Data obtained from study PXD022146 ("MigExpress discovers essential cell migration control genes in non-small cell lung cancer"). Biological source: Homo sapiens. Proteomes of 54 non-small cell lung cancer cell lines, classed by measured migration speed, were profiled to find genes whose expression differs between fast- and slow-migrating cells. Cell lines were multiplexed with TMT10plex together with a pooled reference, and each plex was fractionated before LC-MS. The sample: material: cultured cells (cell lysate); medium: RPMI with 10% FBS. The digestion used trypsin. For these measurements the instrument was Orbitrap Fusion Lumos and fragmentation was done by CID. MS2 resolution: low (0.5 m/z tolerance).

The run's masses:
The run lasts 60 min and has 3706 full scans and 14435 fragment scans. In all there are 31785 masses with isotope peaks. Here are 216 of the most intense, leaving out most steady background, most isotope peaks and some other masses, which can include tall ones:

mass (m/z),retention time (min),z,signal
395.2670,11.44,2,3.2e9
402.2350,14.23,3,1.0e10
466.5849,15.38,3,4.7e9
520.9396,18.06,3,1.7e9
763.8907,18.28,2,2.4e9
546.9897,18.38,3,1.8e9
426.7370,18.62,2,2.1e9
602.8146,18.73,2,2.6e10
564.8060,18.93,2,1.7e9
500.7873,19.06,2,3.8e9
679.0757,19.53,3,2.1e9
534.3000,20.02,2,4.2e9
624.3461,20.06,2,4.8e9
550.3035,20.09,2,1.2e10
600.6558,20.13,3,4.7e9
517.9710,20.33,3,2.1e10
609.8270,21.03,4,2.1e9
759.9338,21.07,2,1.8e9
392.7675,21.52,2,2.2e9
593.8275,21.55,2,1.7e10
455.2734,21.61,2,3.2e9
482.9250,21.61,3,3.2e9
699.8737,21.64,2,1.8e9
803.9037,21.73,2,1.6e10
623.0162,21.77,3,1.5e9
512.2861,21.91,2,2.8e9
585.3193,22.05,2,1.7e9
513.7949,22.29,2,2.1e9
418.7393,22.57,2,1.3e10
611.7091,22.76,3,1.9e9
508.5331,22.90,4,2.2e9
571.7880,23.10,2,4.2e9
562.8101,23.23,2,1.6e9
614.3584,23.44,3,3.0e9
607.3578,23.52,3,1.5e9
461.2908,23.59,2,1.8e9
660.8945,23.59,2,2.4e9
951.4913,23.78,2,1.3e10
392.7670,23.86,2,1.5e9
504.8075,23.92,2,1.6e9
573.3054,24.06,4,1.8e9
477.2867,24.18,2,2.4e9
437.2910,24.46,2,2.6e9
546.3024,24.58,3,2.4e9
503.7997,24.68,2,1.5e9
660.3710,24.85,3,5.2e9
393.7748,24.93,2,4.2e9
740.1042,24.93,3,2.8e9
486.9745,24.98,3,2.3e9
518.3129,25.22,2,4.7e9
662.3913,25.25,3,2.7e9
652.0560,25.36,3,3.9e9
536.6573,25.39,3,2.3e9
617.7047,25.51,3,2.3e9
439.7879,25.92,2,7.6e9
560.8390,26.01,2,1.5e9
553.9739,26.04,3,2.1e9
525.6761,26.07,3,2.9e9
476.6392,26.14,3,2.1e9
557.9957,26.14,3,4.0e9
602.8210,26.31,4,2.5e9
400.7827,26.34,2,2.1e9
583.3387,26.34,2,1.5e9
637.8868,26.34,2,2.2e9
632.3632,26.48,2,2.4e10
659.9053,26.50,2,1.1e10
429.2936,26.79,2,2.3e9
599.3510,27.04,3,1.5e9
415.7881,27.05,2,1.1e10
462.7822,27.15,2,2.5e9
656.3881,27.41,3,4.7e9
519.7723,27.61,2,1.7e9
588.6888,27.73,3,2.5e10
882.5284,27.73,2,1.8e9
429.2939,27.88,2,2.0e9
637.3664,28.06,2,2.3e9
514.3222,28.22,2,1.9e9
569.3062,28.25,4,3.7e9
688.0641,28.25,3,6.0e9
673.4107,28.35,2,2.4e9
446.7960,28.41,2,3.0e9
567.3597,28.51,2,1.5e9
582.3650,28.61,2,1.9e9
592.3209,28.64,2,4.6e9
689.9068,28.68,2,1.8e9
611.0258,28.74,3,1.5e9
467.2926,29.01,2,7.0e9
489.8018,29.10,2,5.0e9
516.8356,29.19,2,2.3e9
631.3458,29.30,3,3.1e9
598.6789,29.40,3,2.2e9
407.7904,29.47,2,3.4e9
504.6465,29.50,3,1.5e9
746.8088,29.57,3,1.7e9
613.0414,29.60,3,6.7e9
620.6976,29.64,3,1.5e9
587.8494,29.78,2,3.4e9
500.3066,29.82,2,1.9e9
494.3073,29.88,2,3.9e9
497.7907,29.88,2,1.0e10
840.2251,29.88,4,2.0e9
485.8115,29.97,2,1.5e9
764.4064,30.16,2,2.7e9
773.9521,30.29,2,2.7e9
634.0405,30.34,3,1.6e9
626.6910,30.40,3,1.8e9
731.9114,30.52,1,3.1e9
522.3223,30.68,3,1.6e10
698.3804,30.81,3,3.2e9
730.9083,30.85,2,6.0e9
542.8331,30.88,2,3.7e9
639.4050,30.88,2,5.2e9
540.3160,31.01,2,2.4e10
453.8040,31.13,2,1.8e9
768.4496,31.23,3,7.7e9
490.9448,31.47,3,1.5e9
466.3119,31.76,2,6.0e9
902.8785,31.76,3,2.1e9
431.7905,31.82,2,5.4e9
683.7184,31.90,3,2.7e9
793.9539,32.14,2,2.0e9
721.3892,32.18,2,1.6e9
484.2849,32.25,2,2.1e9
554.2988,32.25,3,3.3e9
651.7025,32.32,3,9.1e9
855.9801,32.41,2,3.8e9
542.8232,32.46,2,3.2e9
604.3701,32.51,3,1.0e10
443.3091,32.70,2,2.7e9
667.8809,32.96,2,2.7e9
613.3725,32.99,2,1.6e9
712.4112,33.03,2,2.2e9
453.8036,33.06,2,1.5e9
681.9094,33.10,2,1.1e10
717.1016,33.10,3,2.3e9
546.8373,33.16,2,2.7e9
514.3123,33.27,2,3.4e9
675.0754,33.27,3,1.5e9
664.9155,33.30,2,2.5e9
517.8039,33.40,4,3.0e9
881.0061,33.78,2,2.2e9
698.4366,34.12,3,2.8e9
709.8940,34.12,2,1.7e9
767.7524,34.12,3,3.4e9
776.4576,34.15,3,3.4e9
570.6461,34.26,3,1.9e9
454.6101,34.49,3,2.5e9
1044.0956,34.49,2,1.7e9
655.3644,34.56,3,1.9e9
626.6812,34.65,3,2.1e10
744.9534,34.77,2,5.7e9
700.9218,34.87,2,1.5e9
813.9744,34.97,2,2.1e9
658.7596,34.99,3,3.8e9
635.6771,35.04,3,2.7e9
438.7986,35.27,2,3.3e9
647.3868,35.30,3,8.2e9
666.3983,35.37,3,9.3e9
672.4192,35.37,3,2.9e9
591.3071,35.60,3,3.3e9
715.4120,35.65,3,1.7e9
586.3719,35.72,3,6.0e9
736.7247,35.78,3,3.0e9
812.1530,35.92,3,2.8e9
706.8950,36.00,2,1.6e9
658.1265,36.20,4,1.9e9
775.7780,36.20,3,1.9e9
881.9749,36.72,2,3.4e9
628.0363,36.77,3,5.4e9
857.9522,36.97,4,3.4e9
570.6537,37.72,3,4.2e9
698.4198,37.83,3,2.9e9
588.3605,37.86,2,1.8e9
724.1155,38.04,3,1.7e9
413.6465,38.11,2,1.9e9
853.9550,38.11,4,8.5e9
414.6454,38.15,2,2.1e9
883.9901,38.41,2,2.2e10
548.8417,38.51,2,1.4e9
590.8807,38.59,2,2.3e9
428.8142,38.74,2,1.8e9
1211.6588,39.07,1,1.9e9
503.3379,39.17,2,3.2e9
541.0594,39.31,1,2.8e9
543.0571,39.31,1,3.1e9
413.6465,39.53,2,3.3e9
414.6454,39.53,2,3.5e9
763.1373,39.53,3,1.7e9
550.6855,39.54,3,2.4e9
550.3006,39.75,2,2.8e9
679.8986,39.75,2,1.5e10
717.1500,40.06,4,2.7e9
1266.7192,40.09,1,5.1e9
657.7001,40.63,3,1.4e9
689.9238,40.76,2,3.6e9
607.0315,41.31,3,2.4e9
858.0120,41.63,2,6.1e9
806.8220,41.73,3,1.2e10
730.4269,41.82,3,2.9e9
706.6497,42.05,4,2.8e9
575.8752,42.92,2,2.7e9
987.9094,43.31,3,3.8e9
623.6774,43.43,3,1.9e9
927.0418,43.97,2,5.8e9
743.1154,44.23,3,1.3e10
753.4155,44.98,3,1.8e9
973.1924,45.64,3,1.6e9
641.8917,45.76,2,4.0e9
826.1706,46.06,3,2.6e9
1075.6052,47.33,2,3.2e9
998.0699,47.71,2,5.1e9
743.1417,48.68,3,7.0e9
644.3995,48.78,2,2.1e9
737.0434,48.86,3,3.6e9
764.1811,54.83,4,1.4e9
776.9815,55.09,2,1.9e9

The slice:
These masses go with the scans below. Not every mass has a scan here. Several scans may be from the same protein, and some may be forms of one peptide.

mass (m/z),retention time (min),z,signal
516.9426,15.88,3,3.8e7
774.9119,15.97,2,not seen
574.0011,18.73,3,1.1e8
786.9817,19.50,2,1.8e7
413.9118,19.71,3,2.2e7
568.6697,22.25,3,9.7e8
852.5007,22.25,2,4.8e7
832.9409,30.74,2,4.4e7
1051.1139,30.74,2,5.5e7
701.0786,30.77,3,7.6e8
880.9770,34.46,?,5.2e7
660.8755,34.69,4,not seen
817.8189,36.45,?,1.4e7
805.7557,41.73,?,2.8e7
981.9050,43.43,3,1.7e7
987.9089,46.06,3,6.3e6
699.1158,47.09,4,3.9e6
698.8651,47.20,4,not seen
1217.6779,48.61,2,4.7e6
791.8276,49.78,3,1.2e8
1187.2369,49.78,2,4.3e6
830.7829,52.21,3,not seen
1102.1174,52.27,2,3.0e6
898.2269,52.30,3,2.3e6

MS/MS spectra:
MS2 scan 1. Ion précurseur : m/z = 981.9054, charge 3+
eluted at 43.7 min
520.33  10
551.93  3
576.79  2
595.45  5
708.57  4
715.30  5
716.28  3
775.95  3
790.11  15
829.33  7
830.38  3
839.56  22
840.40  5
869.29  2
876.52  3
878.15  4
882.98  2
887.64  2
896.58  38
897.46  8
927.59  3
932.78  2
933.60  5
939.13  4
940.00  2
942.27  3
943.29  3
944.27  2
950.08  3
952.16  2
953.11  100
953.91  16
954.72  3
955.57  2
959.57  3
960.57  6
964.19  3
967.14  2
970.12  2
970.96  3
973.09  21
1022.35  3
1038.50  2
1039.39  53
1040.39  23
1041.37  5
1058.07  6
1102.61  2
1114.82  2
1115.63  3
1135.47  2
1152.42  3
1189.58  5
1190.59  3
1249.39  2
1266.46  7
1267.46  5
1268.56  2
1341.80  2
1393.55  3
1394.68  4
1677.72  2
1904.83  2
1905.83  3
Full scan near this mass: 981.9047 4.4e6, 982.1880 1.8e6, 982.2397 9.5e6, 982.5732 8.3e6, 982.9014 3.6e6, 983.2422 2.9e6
Ion assignments: y5 at 715.30, y7 +IN at 942.27, y8 +P at 1039.39, y8++ at 520.33, y9 +L at 1152.42, y9++ at 576.79, y10 +N at 1266.46, y14++ at 878.15, b6 at 1102.61, b6++ at 551.93, b7 +S at 1189.58, b7++ at 595.45, b10++ +PEY at 790.11, b11 +V at 1677.72, b11++ at 839.56, b12++ +N at 896.58, b13 +L at 1904.83, b13++ at 953.11, b15++ +PI at 1058.07, y8-NH3 at 1022.35, y8 iso1 at 1040.39, b7 iso1 at 1190.59, y10 iso1 at 1267.46, b13 iso1 at 1905.83
Leading candidate: [TMT6plex]-LK[TMT6plex]AFLASPEYVNLPINGN[Ammonia-loss]GK[TMT6plex]Q
Estimated confidence: 40%
Other candidates: [TMT6plex]-LK[TMT6plex]AFLASPEYVNLPINGNGK[TMT6plex]Q[Ammonia-loss], probability 30%; other, probability 30%
Protein: Glutathione S-transferase P (GSTP1, P09211), if the peptide is right

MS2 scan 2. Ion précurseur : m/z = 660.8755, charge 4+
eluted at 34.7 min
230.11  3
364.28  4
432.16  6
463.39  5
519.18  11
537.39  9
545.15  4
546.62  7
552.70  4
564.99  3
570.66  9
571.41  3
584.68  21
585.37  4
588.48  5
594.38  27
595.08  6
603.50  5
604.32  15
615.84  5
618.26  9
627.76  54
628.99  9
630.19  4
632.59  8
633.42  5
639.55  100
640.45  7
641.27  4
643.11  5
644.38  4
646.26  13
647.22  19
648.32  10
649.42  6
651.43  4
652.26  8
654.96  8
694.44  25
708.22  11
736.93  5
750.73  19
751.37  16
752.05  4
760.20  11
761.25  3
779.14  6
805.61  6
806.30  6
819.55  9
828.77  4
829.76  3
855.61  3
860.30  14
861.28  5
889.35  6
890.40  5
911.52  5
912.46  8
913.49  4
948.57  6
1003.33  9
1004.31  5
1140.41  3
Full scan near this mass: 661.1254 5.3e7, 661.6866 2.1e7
Ion assignments: y5 at 519.18, y6 +Q at 647.22, y7 +L at 760.20, y8 +E at 889.35, y9 +N at 1003.33, y10 +H at 1140.41, y13++ +VK[TMT6plex]L at 855.61, y14+++ +A at 594.38, y15++ +D at 948.57, y15+++ at 632.59, b3 +[TMT6plex]-SDL at 545.15, b4 +T at 646.26, b6 +VD at 860.30, b9++ +AVK[TMT6plex] at 694.44, b10++ +L at 750.73, b11++ +H at 819.55, b12+++ +N at 584.68, b15+++ +ELQ at 708.22, y10++ or y13+++ at 570.66, a4 or y11-H2O++ at 618.26, y11++ or b13+++ at 627.76, y6 iso1 at 648.32, y7 iso1 at 761.25, b6 iso1 at 861.28, y9 iso1 at 1004.31
Leading candidate: [TMT6plex]-SDLTVDAVK[TMT6plex]LHNELQSGSLR
Estimated confidence: 99%
Protein: RRP12-like protein (RRP12, Q5JTH9)

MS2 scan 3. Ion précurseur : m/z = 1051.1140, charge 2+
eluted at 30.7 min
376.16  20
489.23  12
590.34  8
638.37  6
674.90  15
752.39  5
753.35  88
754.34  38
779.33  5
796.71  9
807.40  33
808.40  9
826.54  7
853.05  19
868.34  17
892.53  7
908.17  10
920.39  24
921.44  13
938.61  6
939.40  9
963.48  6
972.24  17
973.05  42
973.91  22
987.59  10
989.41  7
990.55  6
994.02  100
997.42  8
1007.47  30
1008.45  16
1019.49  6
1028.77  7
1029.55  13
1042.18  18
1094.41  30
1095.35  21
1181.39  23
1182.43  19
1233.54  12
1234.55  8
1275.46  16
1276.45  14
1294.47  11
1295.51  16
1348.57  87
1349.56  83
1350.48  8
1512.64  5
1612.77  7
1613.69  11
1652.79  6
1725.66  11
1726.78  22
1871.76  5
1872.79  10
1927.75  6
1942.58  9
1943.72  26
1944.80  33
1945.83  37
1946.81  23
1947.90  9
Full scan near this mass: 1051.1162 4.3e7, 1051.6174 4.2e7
Ion assignments: y1 +K[TMT6plex] at 376.16, y2 +L at 489.23, y3 +T at 590.34, y4 +Y at 753.35, y5 +D at 868.34, y6 +E at 997.42, y7 +P at 1094.41, y8 +S at 1181.39, y9 +L at 1294.47, y10++ +K[TMT6plex] at 826.54, y11++ +Y at 908.17, b3 +[TMT6plex]-GYK[TMT6plex] at 807.40, b4 +L at 920.39, b5 +S at 1007.47, b7 +PE at 1233.54, b8 +D at 1348.57, b8++ at 674.90, b10 +YT at 1612.77, b11 +L at 1725.66, b5-H2O at 989.41, a3 at 779.33, a4 at 892.53, prec-H2O++ at 1042.18, y4 iso1 at 754.34, b3 iso1 at 808.40, b4 iso1 at 921.44, b5 iso1 at 1008.45, y7 iso1 at 1095.35, y8 iso1 at 1182.43, b7 iso1 at 1234.55, b8 iso1 at 1349.56
Leading candidate: [TMT6plex]-GYK[TMT6plex]LSPEDYTLK[TMT6plex]
Estimated confidence: 99%
Protein: Cathepsin D (CTSD, P07339)

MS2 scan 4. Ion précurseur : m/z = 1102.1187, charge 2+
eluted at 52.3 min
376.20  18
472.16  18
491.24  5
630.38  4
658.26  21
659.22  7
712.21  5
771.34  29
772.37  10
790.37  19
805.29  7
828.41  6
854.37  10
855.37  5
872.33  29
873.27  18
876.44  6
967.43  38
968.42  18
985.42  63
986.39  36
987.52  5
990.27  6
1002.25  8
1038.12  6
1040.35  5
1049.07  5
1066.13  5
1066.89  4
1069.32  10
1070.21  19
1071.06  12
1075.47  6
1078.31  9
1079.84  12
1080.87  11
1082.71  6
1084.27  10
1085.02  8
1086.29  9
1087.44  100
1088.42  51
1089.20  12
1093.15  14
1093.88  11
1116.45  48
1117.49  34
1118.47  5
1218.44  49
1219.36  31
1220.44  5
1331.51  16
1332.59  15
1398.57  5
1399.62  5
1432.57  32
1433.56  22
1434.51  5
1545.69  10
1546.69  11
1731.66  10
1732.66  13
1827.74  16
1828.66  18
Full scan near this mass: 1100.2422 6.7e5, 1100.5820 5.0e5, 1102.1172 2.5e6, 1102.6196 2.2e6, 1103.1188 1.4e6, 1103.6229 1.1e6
Ion assignments: y1 +K[TMT6plex] at 376.20, y2 +D at 491.24, y5 +SNL at 805.29, y6 +A at 876.44, y7 +N at 990.27, y8 +P at 1087.44, y9 +M at 1218.44, y10 +L at 1331.51, y11 +T at 1432.57, y12 +L at 1545.69, y13 +W at 1731.66, b2 +[TMT6plex]-LE at 472.16, b3 +W at 658.26, b4 +L at 771.34, b5 +T at 872.33, b6 +L at 985.42, b7 +M at 1116.45, b10 +PNA at 1398.57, b14 at 1827.74, b5-H2O at 854.37, b6-H2O at 967.43, a3 at 630.38, prec-H2O++ at 1093.15, b3 iso1 at 659.22, b4 iso1 at 772.37, b5 iso1 at 873.27, b6-H2O iso1 at 968.42, b6 iso1 at 986.39, y8 iso1 at 1088.42, b7 iso1 at 1117.49, y9 iso1 at 1219.36, y10 iso1 at 1332.59, y11 iso1 at 1433.56, y12 iso1 at 1546.69, y13 iso1 at 1732.66, b14 iso1 at 1828.66
Leading candidate: [TMT6plex]-LEWLTLMPNASNLDK[TMT6plex]
Estimated confidence: 99%
Protein: Extended synaptotagmin-2 (ESYT2, A0FGR8)

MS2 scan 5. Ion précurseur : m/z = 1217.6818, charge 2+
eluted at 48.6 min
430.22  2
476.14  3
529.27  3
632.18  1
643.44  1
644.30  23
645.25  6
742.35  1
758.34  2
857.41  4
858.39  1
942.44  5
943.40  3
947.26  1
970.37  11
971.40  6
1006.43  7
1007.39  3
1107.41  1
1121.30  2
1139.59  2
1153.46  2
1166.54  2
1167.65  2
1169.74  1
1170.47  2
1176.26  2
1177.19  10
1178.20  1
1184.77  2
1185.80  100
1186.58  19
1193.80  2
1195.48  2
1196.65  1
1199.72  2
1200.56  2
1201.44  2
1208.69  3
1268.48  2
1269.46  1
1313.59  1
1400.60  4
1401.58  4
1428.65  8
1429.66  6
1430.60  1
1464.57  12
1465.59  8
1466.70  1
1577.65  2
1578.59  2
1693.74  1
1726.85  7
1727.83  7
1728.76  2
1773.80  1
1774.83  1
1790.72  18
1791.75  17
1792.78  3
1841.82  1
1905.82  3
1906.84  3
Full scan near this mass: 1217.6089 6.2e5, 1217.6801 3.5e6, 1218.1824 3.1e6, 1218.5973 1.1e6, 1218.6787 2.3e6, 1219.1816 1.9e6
Ion assignments: y6 at 1006.43, y10 at 1464.57, y11 +L at 1577.65, y13 +NV at 1790.72, y14 +N[Deamidated] at 1905.82, b3 +[TMT6plex]-ISV at 529.27, b4 +N[Deamidated] at 644.30, b6 +NV at 857.41, b7 +L at 970.37, b9 +PV at 1166.54, b11 +FD at 1428.65, a7 at 942.44, a11 at 1400.60, prec-H2O++ at 1208.69, b4 iso1 at 645.25, b6 iso1 at 858.39, b7 iso1 at 971.40, y6 iso1 at 1007.39, b11 iso1 at 1429.66, y10 iso1 at 1465.59, y11 iso1 at 1578.59, y13 iso1 at 1791.75, y14 iso1 at 1906.84
Leading candidate: [TMT6plex]-ISVN[Deamidated]NVLPVFDNLM[Oxidation]QQK[TMT6plex]
Estimated confidence: 70%
Other candidates: [TMT6plex]-ISVNN[Deamidated]VLPVFDNLM[Oxidation]QQK[TMT6plex], probability 25%
Protein: Cathepsin D (CTSD, P07339)

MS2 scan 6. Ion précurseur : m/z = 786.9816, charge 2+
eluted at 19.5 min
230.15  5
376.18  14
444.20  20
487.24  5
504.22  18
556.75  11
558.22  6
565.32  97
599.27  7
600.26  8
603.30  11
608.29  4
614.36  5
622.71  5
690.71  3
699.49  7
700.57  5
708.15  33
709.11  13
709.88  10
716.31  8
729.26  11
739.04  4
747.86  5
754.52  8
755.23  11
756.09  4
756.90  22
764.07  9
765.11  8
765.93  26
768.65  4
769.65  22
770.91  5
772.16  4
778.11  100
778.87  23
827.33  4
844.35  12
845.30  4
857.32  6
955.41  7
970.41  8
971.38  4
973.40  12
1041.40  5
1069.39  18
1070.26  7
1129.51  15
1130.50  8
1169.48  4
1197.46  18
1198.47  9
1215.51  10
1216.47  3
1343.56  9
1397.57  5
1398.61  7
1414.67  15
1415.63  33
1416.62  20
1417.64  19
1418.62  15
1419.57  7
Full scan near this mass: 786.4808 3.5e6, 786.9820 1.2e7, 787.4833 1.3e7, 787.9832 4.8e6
Ion assignments: y1 +K[TMT6plex] at 376.18, y2 +Q at 504.22, y3 +V at 603.30, y4 +L at 716.31, y5 +Q at 844.35, y6 +E at 973.40, y7 +R at 1129.51, y7++ at 565.32, y8++ +D at 622.71, b2 +[TMT6plex]-VD at 444.20, b3 +R at 600.26, b4 +E at 729.26, b5 +Q at 857.32, b6 +L at 970.41, b7 +V at 1069.39, b8 +Q at 1197.46, b8++ at 599.27, y5-NH3 at 827.33, y6-H2O at 955.41, a7 at 1041.40, a8 at 1169.48, prec-H2O++ at 778.11, y5 iso1 at 845.30, b6 iso1 at 971.38, b7 iso1 at 1070.26, y7 iso1 at 1130.50, b8 iso1 at 1198.47
Leading candidate: [TMT6plex]-VDREQLVQK[TMT6plex]
Estimated confidence: 99%
Protein: 14-3-3 protein gamma (YWHAG, P61981)

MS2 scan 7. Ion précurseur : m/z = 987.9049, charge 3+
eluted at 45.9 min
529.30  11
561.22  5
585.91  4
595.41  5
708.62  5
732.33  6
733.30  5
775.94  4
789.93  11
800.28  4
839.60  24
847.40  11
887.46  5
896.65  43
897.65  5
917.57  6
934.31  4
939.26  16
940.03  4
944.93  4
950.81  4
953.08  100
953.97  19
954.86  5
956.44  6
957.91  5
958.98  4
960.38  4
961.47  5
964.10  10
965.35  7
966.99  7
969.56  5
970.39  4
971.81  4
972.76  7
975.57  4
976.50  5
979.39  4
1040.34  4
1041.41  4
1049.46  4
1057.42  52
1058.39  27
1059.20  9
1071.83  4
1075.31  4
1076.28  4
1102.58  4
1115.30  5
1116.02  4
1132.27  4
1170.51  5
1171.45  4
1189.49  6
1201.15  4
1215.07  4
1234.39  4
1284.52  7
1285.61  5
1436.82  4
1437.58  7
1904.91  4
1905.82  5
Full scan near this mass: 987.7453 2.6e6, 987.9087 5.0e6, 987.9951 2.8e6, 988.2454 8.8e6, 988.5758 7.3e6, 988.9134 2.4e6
Ion assignments: y3 +GK[TMT6plex]Q at 561.22, y6 +NGN[Deamidated] at 847.40, y7 +I at 960.38, y8 +P at 1057.42, y8++ at 529.30, y9 +L at 1170.51, y10 +N at 1284.52, b6 at 1102.58, b7 +S at 1189.49, b7++ at 595.41, b10++ +PEY at 789.93, b11++ +V at 839.60, b12++ +N at 896.65, b13 +L at 1904.91, b13++ at 953.08, b16++ +PIN at 1115.30, b18++ +GN[Deamidated] at 1201.15, b20+++ +GK[TMT6plex] at 939.26, y8 iso1 at 1058.39, y9 iso1 at 1171.45, y10 iso1 at 1285.61, b13 iso1 at 1905.82
Leading candidate: [TMT6plex]-LK[TMT6plex]AFLASPEYVNLPINGN[Deamidated]GK[TMT6plex]Q
Estimated confidence: 70%
Other candidates: [TMT6plex]-LK[TMT6plex]AFLASPEYVNLPIN[Deamidated]GNGK[TMT6plex]Q, probability 25%
Protein: Glutathione S-transferase P (GSTP1, P09211)

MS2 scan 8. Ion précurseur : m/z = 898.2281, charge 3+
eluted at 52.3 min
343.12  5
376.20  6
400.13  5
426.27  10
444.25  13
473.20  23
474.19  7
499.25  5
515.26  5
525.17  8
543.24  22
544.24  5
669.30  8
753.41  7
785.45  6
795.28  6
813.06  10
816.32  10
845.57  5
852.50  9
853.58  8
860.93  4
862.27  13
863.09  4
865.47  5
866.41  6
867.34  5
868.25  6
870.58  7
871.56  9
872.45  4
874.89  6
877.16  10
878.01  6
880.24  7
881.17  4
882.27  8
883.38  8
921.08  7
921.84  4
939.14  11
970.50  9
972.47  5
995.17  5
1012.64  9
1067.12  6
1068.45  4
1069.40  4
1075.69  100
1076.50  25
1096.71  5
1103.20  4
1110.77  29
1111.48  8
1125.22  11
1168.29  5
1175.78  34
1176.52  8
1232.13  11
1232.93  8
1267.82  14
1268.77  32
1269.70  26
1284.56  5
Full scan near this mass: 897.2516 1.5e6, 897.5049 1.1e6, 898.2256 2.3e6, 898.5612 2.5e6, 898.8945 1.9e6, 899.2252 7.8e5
Ion assignments: y1 +K[TMT6plex] at 376.20, y2 +P at 473.20, y4 +PV at 669.30, y5 +F at 816.32, y6 +R at 972.47, y9 +AQL at 1284.56, y12++ +VQI at 813.06, y14++ +SE at 921.08, y15++ +V at 970.50, y17++ +PL at 1075.69, y18++ +V at 1125.22, y19++ +T at 1175.78, b1 +[TMT6plex]-I at 343.12, b2 +T at 444.25, b3 +V at 543.24, b5 +PL at 753.41, b6 +V at 852.50, b8 +SE at 1068.45, b14++ at 860.93, b15++ +R at 939.14, b16++ +F at 1012.64, b18++ +PV at 1110.77, b2-H2O at 426.27, b3-H2O at 525.17, a3 at 515.26, y2 iso1 at 474.19, b3 iso1 at 544.24
Leading candidate: [TMT6plex]-ITVPLVSEVQIAQLRFPVPK[TMT6plex]
Estimated confidence: 99%
Protein: Extended synaptotagmin-2 (ESYT2, A0FGR8)

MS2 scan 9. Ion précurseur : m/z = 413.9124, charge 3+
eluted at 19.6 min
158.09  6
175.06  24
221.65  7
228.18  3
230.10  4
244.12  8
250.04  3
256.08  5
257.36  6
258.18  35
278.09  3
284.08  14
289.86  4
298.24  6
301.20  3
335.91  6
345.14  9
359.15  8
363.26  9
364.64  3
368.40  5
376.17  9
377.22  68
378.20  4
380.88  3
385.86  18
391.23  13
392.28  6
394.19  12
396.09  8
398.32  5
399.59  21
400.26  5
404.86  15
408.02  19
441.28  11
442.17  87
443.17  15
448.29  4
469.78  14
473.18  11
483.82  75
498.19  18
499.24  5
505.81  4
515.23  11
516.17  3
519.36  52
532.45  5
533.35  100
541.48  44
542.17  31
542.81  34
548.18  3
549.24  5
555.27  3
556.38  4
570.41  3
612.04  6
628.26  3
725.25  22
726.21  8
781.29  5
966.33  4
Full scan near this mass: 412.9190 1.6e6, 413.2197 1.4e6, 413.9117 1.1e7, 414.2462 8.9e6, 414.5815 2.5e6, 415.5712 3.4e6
Ion assignments: y1 +R at 175.06, y5++ at 258.18, y6 +L at 628.26, b8++ at 483.82, b9++ +V at 533.35, y2-H2O at 256.08, y4-H2O at 400.26, y7++ or b5++ at 363.26, y5-NH3 or b3-NH3 at 498.19, y5 or b3 at 515.23, y7 or b5 at 725.25, prec-H2O+++ at 408.02
Leading candidate: [TMT6plex]-LDGPLPSGVR
Estimated confidence: 90%
Protein: Nectin-4 (NECTIN4, Q96NY8)

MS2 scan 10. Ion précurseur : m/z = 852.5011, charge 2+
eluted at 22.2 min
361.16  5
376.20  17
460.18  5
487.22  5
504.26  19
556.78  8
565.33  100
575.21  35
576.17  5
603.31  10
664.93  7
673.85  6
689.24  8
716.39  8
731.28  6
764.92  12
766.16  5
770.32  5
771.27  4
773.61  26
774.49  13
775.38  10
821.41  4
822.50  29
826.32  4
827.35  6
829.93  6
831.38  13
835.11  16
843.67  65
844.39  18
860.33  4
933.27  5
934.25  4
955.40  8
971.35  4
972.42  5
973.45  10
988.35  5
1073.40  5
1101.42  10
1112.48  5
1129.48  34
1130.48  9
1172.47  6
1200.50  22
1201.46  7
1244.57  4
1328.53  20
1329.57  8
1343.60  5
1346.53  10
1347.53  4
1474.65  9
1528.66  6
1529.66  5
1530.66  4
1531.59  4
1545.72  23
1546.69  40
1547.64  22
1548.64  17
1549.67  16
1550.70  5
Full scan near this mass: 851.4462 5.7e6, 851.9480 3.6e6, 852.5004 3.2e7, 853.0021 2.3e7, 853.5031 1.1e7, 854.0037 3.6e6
Against scan 6, the neutral mass is about 131.04 Da heavier. Shared peaks include scan 6's y1, y2, y3, y4, y5, y6, y7 and y7++. Moved by the same mass: that scan's b2 to 575.21 (b3 here), b3 to 731.28 (b4 here), b4 to 860.33 (b5 here), b5 to 988.35 (b6 here), b6 to 1101.42 (b7 here).
Ion assignments: y1 +K[TMT6plex] at 376.20, y2 +Q at 504.26, y3 +V at 603.31, y4 +L at 716.39, y5 +Q at 844.39, y6 +E at 973.45, y7 +R at 1129.48, y7++ at 565.33, y8 +D at 1244.57, y9 +V at 1343.60, b1 +[TMT6plex]-M at 361.16, b2 +V at 460.18, b3 +D at 575.21, b4 +R at 731.28, b5 +E at 860.33, b6 +Q at 988.35, b7 +L at 1101.42, b8 +V at 1200.50, b9 +Q at 1328.53, y5-H2O at 826.32, y5-NH3 at 827.35, y6-H2O at 955.40, y7-NH3 at 1112.48, b6-NH3 at 971.35, a7 at 1073.40, a8 at 1172.47, prec-H2O++ at 843.67, b3 iso1 at 576.17, y7 iso1 at 1130.48, b8 iso1 at 1201.46, b9 iso1 at 1329.57
Leading candidate: [TMT6plex]-MVDREQLVQK[TMT6plex]
Estimated confidence: 99%
Protein: 14-3-3 protein gamma (YWHAG, P61981)

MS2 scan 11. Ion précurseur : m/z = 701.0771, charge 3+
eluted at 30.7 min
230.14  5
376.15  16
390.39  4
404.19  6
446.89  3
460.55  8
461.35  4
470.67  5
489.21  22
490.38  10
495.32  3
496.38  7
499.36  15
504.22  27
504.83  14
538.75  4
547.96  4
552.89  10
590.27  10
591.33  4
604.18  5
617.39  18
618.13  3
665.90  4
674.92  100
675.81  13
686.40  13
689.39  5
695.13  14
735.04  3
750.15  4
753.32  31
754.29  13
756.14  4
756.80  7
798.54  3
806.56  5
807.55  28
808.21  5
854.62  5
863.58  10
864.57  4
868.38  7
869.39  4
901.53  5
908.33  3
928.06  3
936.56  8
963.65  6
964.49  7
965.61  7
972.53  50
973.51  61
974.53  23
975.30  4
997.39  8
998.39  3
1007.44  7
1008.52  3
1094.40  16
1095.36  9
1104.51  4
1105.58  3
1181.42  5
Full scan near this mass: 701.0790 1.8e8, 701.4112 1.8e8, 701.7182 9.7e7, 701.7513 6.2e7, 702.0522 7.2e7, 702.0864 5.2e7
The same neutral mass as scan 3, at another charge and at about the same time. Shared peaks include scan 3's y1, y2, y3, y4, y5, y6, y7 and y8.
Ion assignments: y1 +K[TMT6plex] at 376.15, y2 +L at 489.21, y3 +T at 590.27, y4 +Y at 753.32, y5 +D at 868.38, y6 +E at 997.39, y6++ at 499.36, y7 +P at 1094.40, y8 +S at 1181.42, b3++ +[TMT6plex]-GYK[TMT6plex] at 404.19, b4++ +L at 460.55, b5 +S at 1007.44, b5++ at 504.22, b6 +P at 1104.51, b6++ at 552.89, b7++ +E at 617.39, b8++ +D at 674.92, b11++ +YTL at 863.58, prec-H2O+++ at 695.13, y4 iso1 at 754.29, y5 iso1 at 869.39, y6 iso1 at 998.39, b5 iso1 at 1008.52, y7 iso1 at 1095.36
Leading candidate: [TMT6plex]-GYK[TMT6plex]LSPEDYTLK[TMT6plex]
Estimated confidence: 99%
Protein: Cathepsin D (CTSD, P07339)

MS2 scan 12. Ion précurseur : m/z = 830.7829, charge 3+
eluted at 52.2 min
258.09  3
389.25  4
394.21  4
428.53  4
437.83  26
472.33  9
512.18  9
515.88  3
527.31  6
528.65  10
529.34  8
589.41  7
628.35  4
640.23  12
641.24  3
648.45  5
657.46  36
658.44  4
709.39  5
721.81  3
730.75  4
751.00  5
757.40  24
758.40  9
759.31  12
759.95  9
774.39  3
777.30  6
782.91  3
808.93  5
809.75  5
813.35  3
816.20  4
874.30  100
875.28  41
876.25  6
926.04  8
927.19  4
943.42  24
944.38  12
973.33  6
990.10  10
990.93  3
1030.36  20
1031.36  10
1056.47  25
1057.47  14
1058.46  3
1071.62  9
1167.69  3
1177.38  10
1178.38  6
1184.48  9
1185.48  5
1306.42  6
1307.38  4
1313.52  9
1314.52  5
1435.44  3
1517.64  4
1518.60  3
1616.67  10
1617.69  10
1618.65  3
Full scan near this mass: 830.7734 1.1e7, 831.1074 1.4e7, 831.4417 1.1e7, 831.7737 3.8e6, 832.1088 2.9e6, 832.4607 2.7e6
Ion assignments: y4 at 512.18, y5 +Q at 640.23, y6 +H at 777.30, y6++ at 389.25, y7 +P at 874.30, y7++ at 437.83, y8 +V at 973.33, y9 +G at 1030.36, y9++ at 515.88, y10 +F at 1177.38, y10++ at 589.41, y11 +E at 1306.42, y13++ +LQ at 774.39, b3 +[TMT6plex]-LAL at 527.31, b4 +T at 628.35, b5 +E at 757.40, b6 +W at 943.42, b6++ at 472.33, b7 +L at 1056.47, b7++ at 528.65, b8 +Q at 1184.48, b9 +E at 1313.52, b9++ at 657.46, b10++ +F at 730.75, b11 +G at 1517.64, b12 +V at 1616.67, b12++ at 808.93, b14++ +PH at 926.04, b15++ +Q at 990.10, b16++ +Y at 1071.62, b9-H2O++ at 648.45, b10-H2O++ at 721.81, b11++ or y6-H2O at 759.31, y5 iso1 at 641.24, b5 iso1 at 758.40, y7 iso1 at 875.28, b6 iso1 at 944.38, y9 iso1 at 1031.36, b7 iso1 at 1057.47, y10 iso1 at 1178.38, b8 iso1 at 1185.48, y11 iso1 at 1307.38, b9 iso1 at 1314.52, b11 iso1 at 1518.60, b12 iso1 at 1617.69
Leading candidate: [TMT6plex]-LALTEWLQEFGVPHQYSSR
Estimated confidence: 90%
Protein: Protein O-GlcNAcase (OGA, O60502)

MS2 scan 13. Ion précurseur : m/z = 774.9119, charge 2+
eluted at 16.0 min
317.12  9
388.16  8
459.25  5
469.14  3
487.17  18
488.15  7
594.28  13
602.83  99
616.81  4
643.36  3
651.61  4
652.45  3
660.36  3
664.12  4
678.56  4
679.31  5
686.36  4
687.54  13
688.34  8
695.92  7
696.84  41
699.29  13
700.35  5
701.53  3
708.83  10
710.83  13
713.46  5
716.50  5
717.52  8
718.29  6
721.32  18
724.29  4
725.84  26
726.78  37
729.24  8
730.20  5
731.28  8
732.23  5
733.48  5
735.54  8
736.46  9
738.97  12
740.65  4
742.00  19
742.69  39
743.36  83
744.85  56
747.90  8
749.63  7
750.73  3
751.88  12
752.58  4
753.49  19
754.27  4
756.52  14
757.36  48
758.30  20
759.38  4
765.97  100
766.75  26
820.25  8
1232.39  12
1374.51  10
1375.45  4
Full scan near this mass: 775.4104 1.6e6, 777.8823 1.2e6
Ion assignments: y6 at 664.12, y7 +G at 721.32, y8 +V at 820.25, y11++ +NNR at 602.83, b2 +[TMT6plex]-DN at 459.25, b4 +NR at 729.24, b9 at 1232.39, b11 +AA at 1374.51, y3 or a1 at 317.12, prec-H2O++ at 765.97, b11 iso1 at 1375.45
Leading candidate: [TMT6plex]-DNNRVGFAEAAR
Estimated confidence: 98%
Protein: Cathepsin D (CTSD, P07339)

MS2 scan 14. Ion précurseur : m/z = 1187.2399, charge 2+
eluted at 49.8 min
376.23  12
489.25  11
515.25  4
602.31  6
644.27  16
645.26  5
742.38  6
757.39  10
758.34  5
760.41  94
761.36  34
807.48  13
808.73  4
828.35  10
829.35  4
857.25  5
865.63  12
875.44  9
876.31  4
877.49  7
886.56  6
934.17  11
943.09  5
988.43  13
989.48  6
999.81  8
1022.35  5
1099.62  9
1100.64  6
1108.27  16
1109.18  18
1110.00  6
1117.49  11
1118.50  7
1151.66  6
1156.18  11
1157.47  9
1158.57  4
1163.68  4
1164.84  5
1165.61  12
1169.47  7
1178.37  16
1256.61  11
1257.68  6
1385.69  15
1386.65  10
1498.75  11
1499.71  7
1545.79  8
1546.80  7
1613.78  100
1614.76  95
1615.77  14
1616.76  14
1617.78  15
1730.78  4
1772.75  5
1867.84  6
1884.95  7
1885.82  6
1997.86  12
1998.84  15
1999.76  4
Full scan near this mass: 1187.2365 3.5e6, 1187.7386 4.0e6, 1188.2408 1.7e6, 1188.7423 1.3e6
Ion assignments: y1 +K[TMT6plex] at 376.23, y2 +L at 489.25, y3 +I at 602.31, y5 +GT at 760.41, y6 +D at 875.44, y7 +L at 988.43, y8 +E at 1117.49, y10 +K[TMT6plex]A at 1545.79, y11++ +A at 808.73, y12++ +I at 865.63, b3 +[TMT6plex]-TLA at 515.25, b4 +E at 644.27, b5 +I at 757.39, b6 +A at 828.35, b8 +K[TMT6plex]A at 1256.61, b9 +E at 1385.69, b10 +L at 1498.75, b11 +D at 1613.78, b11++ at 807.48, b14 +GTI at 1884.95, b14++ at 943.09, y5-H2O at 742.38, b14-NH3 at 1867.84, a7 at 1157.47, prec-H2O++ at 1178.37, b4 iso1 at 645.26, b5 iso1 at 758.34, y5 iso1 at 761.36, b6 iso1 at 829.35, y6 iso1 at 876.31, y7 iso1 at 989.48, y8 iso1 at 1118.50, b8 iso1 at 1257.68, b9 iso1 at 1386.65, b10 iso1 at 1499.71, y10 iso1 at 1546.80, b11 iso1 at 1614.76, b14 iso1 at 1885.82
Leading candidate: [TMT6plex]-TLAEIAK[TMT6plex]AELDGTILK[TMT6plex]
Estimated confidence: 99%
Protein: Paraspeckle component 1 (PSPC1, Q8WXF1)

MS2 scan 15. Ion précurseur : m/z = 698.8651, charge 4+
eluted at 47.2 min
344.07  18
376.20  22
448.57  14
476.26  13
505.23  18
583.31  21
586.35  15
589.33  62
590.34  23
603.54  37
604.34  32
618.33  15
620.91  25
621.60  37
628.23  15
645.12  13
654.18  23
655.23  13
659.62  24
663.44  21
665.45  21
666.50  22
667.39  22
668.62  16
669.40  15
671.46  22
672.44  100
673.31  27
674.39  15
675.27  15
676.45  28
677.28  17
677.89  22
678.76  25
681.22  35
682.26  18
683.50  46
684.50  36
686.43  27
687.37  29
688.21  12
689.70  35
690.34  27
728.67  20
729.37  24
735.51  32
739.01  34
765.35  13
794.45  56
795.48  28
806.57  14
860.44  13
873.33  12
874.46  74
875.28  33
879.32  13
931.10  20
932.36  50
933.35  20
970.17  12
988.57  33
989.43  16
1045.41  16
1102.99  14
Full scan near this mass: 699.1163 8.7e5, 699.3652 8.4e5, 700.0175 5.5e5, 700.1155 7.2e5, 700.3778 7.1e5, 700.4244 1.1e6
Ion assignments: y11++ at 672.44, y14++ +C[Carbamidomethyl]ML at 874.46, y15++ +I at 931.10, y16++ +D at 988.57, y18+++ +PM at 735.51, b2 +[TMT6plex]-VF at 476.26, b3 +L at 589.33, b4 +P at 686.43, b6 +MD at 932.36, y10++ or b8++ at 603.54, b3 iso1 at 590.34, b6 iso1 at 933.35
Leading candidate: [TMT6plex]-VFLPMDIC[Carbamidomethyl]MLHGVSQEDFLRR
Estimated confidence: 99%
Protein: NADH dehydrogenase (ubiquinone) complex I, assembly factor 6 (NDUFAF6, Q330K2)

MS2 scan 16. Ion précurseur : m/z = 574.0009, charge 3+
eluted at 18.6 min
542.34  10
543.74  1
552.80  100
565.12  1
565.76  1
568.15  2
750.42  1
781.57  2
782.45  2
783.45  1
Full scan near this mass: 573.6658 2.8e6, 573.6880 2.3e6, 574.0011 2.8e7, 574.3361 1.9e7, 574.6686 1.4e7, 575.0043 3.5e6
Ion assignments: nothing assigned
Leading candidate: [TMT6plex]-M[Oxidation]VDREQLVQK[TMT6plex]
Estimated confidence: 60%
Other candidates: other, probability 40%
Protein: 14-3-3 protein gamma (YWHAG, P61981), if the peptide is right

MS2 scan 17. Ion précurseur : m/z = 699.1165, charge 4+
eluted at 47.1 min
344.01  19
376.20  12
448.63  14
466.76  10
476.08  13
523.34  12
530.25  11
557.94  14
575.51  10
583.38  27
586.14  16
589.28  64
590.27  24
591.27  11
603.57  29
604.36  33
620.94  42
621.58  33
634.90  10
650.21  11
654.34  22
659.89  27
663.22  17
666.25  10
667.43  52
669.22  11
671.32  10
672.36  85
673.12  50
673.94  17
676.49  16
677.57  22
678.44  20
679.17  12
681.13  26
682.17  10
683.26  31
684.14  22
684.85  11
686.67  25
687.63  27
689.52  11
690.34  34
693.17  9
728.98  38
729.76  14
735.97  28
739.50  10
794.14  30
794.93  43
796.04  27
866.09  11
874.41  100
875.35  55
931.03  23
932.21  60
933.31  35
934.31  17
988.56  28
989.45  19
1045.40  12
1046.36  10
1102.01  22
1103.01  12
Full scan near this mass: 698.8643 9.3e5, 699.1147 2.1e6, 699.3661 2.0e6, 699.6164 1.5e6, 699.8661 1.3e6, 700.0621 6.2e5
Ion assignments: y11++ at 672.36, y12++ +L at 728.98, y14++ +C[Carbamidomethyl]M at 874.41, y15++ +I at 931.03, y15+++ at 620.94, y16++ +D at 988.56, b2 +[TMT6plex]-VF at 476.08, b3 +L at 589.28, b6 +PMD at 932.21, b11++ or y13++ at 794.14, b3 iso1 at 590.27, b6 iso1 at 933.31
Leading candidate: [TMT6plex]-VFLPMDIC[Carbamidomethyl]MLHGVSQEDFLRR as its M+1 isotope
Estimated confidence: 98%
Protein: NADH dehydrogenase (ubiquinone) complex I, assembly factor 6 (NDUFAF6, Q330K2)

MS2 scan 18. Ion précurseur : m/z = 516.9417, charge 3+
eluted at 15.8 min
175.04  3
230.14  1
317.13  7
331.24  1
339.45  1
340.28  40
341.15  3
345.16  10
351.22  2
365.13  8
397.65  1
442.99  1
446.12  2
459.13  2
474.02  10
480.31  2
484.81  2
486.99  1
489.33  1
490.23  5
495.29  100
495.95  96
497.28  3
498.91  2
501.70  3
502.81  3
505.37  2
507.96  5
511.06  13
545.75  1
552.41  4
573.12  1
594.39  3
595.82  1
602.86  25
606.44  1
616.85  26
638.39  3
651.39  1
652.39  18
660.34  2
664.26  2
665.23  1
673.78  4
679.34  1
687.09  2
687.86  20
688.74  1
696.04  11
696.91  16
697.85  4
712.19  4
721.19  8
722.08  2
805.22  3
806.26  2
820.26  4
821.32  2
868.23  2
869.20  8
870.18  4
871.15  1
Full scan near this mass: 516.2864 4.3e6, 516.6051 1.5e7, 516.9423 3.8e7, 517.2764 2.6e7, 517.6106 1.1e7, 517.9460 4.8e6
The same neutral mass as scan 13, in a different charge state and at about the same time. The peaks in common include that scan's y6, y7, y8 and y11++.
Ion assignments: y1 +R at 175.04, y4 +EAA at 446.12, y6 +FA at 664.26, y7 +G at 721.19, y8 +V at 820.26, y11++ +NNR at 602.86, b1 +[TMT6plex]-D at 345.16, b4++ +NNR at 365.13, b8++ at 552.41, b9++ +E at 616.85, b10++ +A at 652.39, b11++ +A at 687.86, b4-NH3 at 712.19, prec-H2O+++ at 511.06, y7 iso1 at 722.08, y8 iso1 at 821.32
Leading candidate: [TMT6plex]-DNNRVGFAEAAR
Estimated confidence: 99%
Protein: Cathepsin D (CTSD, P07339)

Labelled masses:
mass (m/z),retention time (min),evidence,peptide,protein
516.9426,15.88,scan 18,[TMT6plex]-DNNRVGFAEAAR,CTSD
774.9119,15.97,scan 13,[TMT6plex]-DNNRVGFAEAAR,CTSD
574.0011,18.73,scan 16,[TMT6plex]-M[Oxidation]VDREQLVQK[TMT6plex] (uncertain),"YWHAG, if the peptide is right"
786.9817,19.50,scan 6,[TMT6plex]-VDREQLVQK[TMT6plex],YWHAG
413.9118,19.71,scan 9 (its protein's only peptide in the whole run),[TMT6plex]-LDGPLPSGVR,NECTIN4 (rests on one peptide)
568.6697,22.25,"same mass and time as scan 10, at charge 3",[TMT6plex]-MVDREQLVQK[TMT6plex],YWHAG
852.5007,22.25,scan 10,[TMT6plex]-MVDREQLVQK[TMT6plex],YWHAG
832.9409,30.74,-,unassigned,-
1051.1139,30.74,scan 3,[TMT6plex]-GYK[TMT6plex]LSPEDYTLK[TMT6plex],CTSD
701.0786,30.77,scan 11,[TMT6plex]-GYK[TMT6plex]LSPEDYTLK[TMT6plex],CTSD
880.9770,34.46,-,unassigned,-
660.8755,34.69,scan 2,[TMT6plex]-SDLTVDAVK[TMT6plex]LHNELQSGSLR,RRP12
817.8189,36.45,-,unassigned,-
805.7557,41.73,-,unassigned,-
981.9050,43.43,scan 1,[TMT6plex]-LK[TMT6plex]AFLASPEYVNLPINGN[Ammonia-loss]GK[TMT6plex]Q (only a guess),"GSTP1, if the peptide is right"
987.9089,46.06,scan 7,[TMT6plex]-LK[TMT6plex]AFLASPEYVNLPINGN[Deamidated]GK[TMT6plex]Q (site uncertain),GSTP1
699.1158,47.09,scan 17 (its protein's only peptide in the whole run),[TMT6plex]-VFLPMDIC[Carbamidomethyl]MLHGVSQEDFLRR as its M+1 isotope,NDUFAF6 (rests on one peptide)
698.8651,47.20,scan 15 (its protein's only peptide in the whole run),[TMT6plex]-VFLPMDIC[Carbamidomethyl]MLHGVSQEDFLRR,NDUFAF6 (rests on one peptide)
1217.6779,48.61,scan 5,[TMT6plex]-ISVN[Deamidated]NVLPVFDNLM[Oxidation]QQK[TMT6plex] (site uncertain),CTSD
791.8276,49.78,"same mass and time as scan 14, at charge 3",[TMT6plex]-TLAEIAK[TMT6plex]AELDGTILK[TMT6plex],PSPC1
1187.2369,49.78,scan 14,[TMT6plex]-TLAEIAK[TMT6plex]AELDGTILK[TMT6plex],PSPC1
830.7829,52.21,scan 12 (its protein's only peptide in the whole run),[TMT6plex]-LALTEWLQEFGVPHQYSSR,OGA (rests on one peptide)
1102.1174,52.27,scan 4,[TMT6plex]-LEWLTLMPNASNLDK[TMT6plex],ESYT2
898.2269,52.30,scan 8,[TMT6plex]-ITVPLVSEVQIAQLRFPVPK[TMT6plex],ESYT2

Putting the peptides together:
- Scans 3, 5, 11, 13 and 18: 3 peptides of Cathepsin D (CTSD, P07339). These scans cover residues 206-222, 346-357 and 400-411 of its 412 residues.
- Scans 4 and 8: 2 peptides of Extended synaptotagmin-2 (ESYT2, A0FGR8). These scans cover residues 365-384 and 503-517 of its 921 residues.
- Scans 6 and 10: 2 peptides of 14-3-3 protein gamma (YWHAG, P61981). These scans cover residues 1-10 of its 247 residues. Scan 16 may belong here too.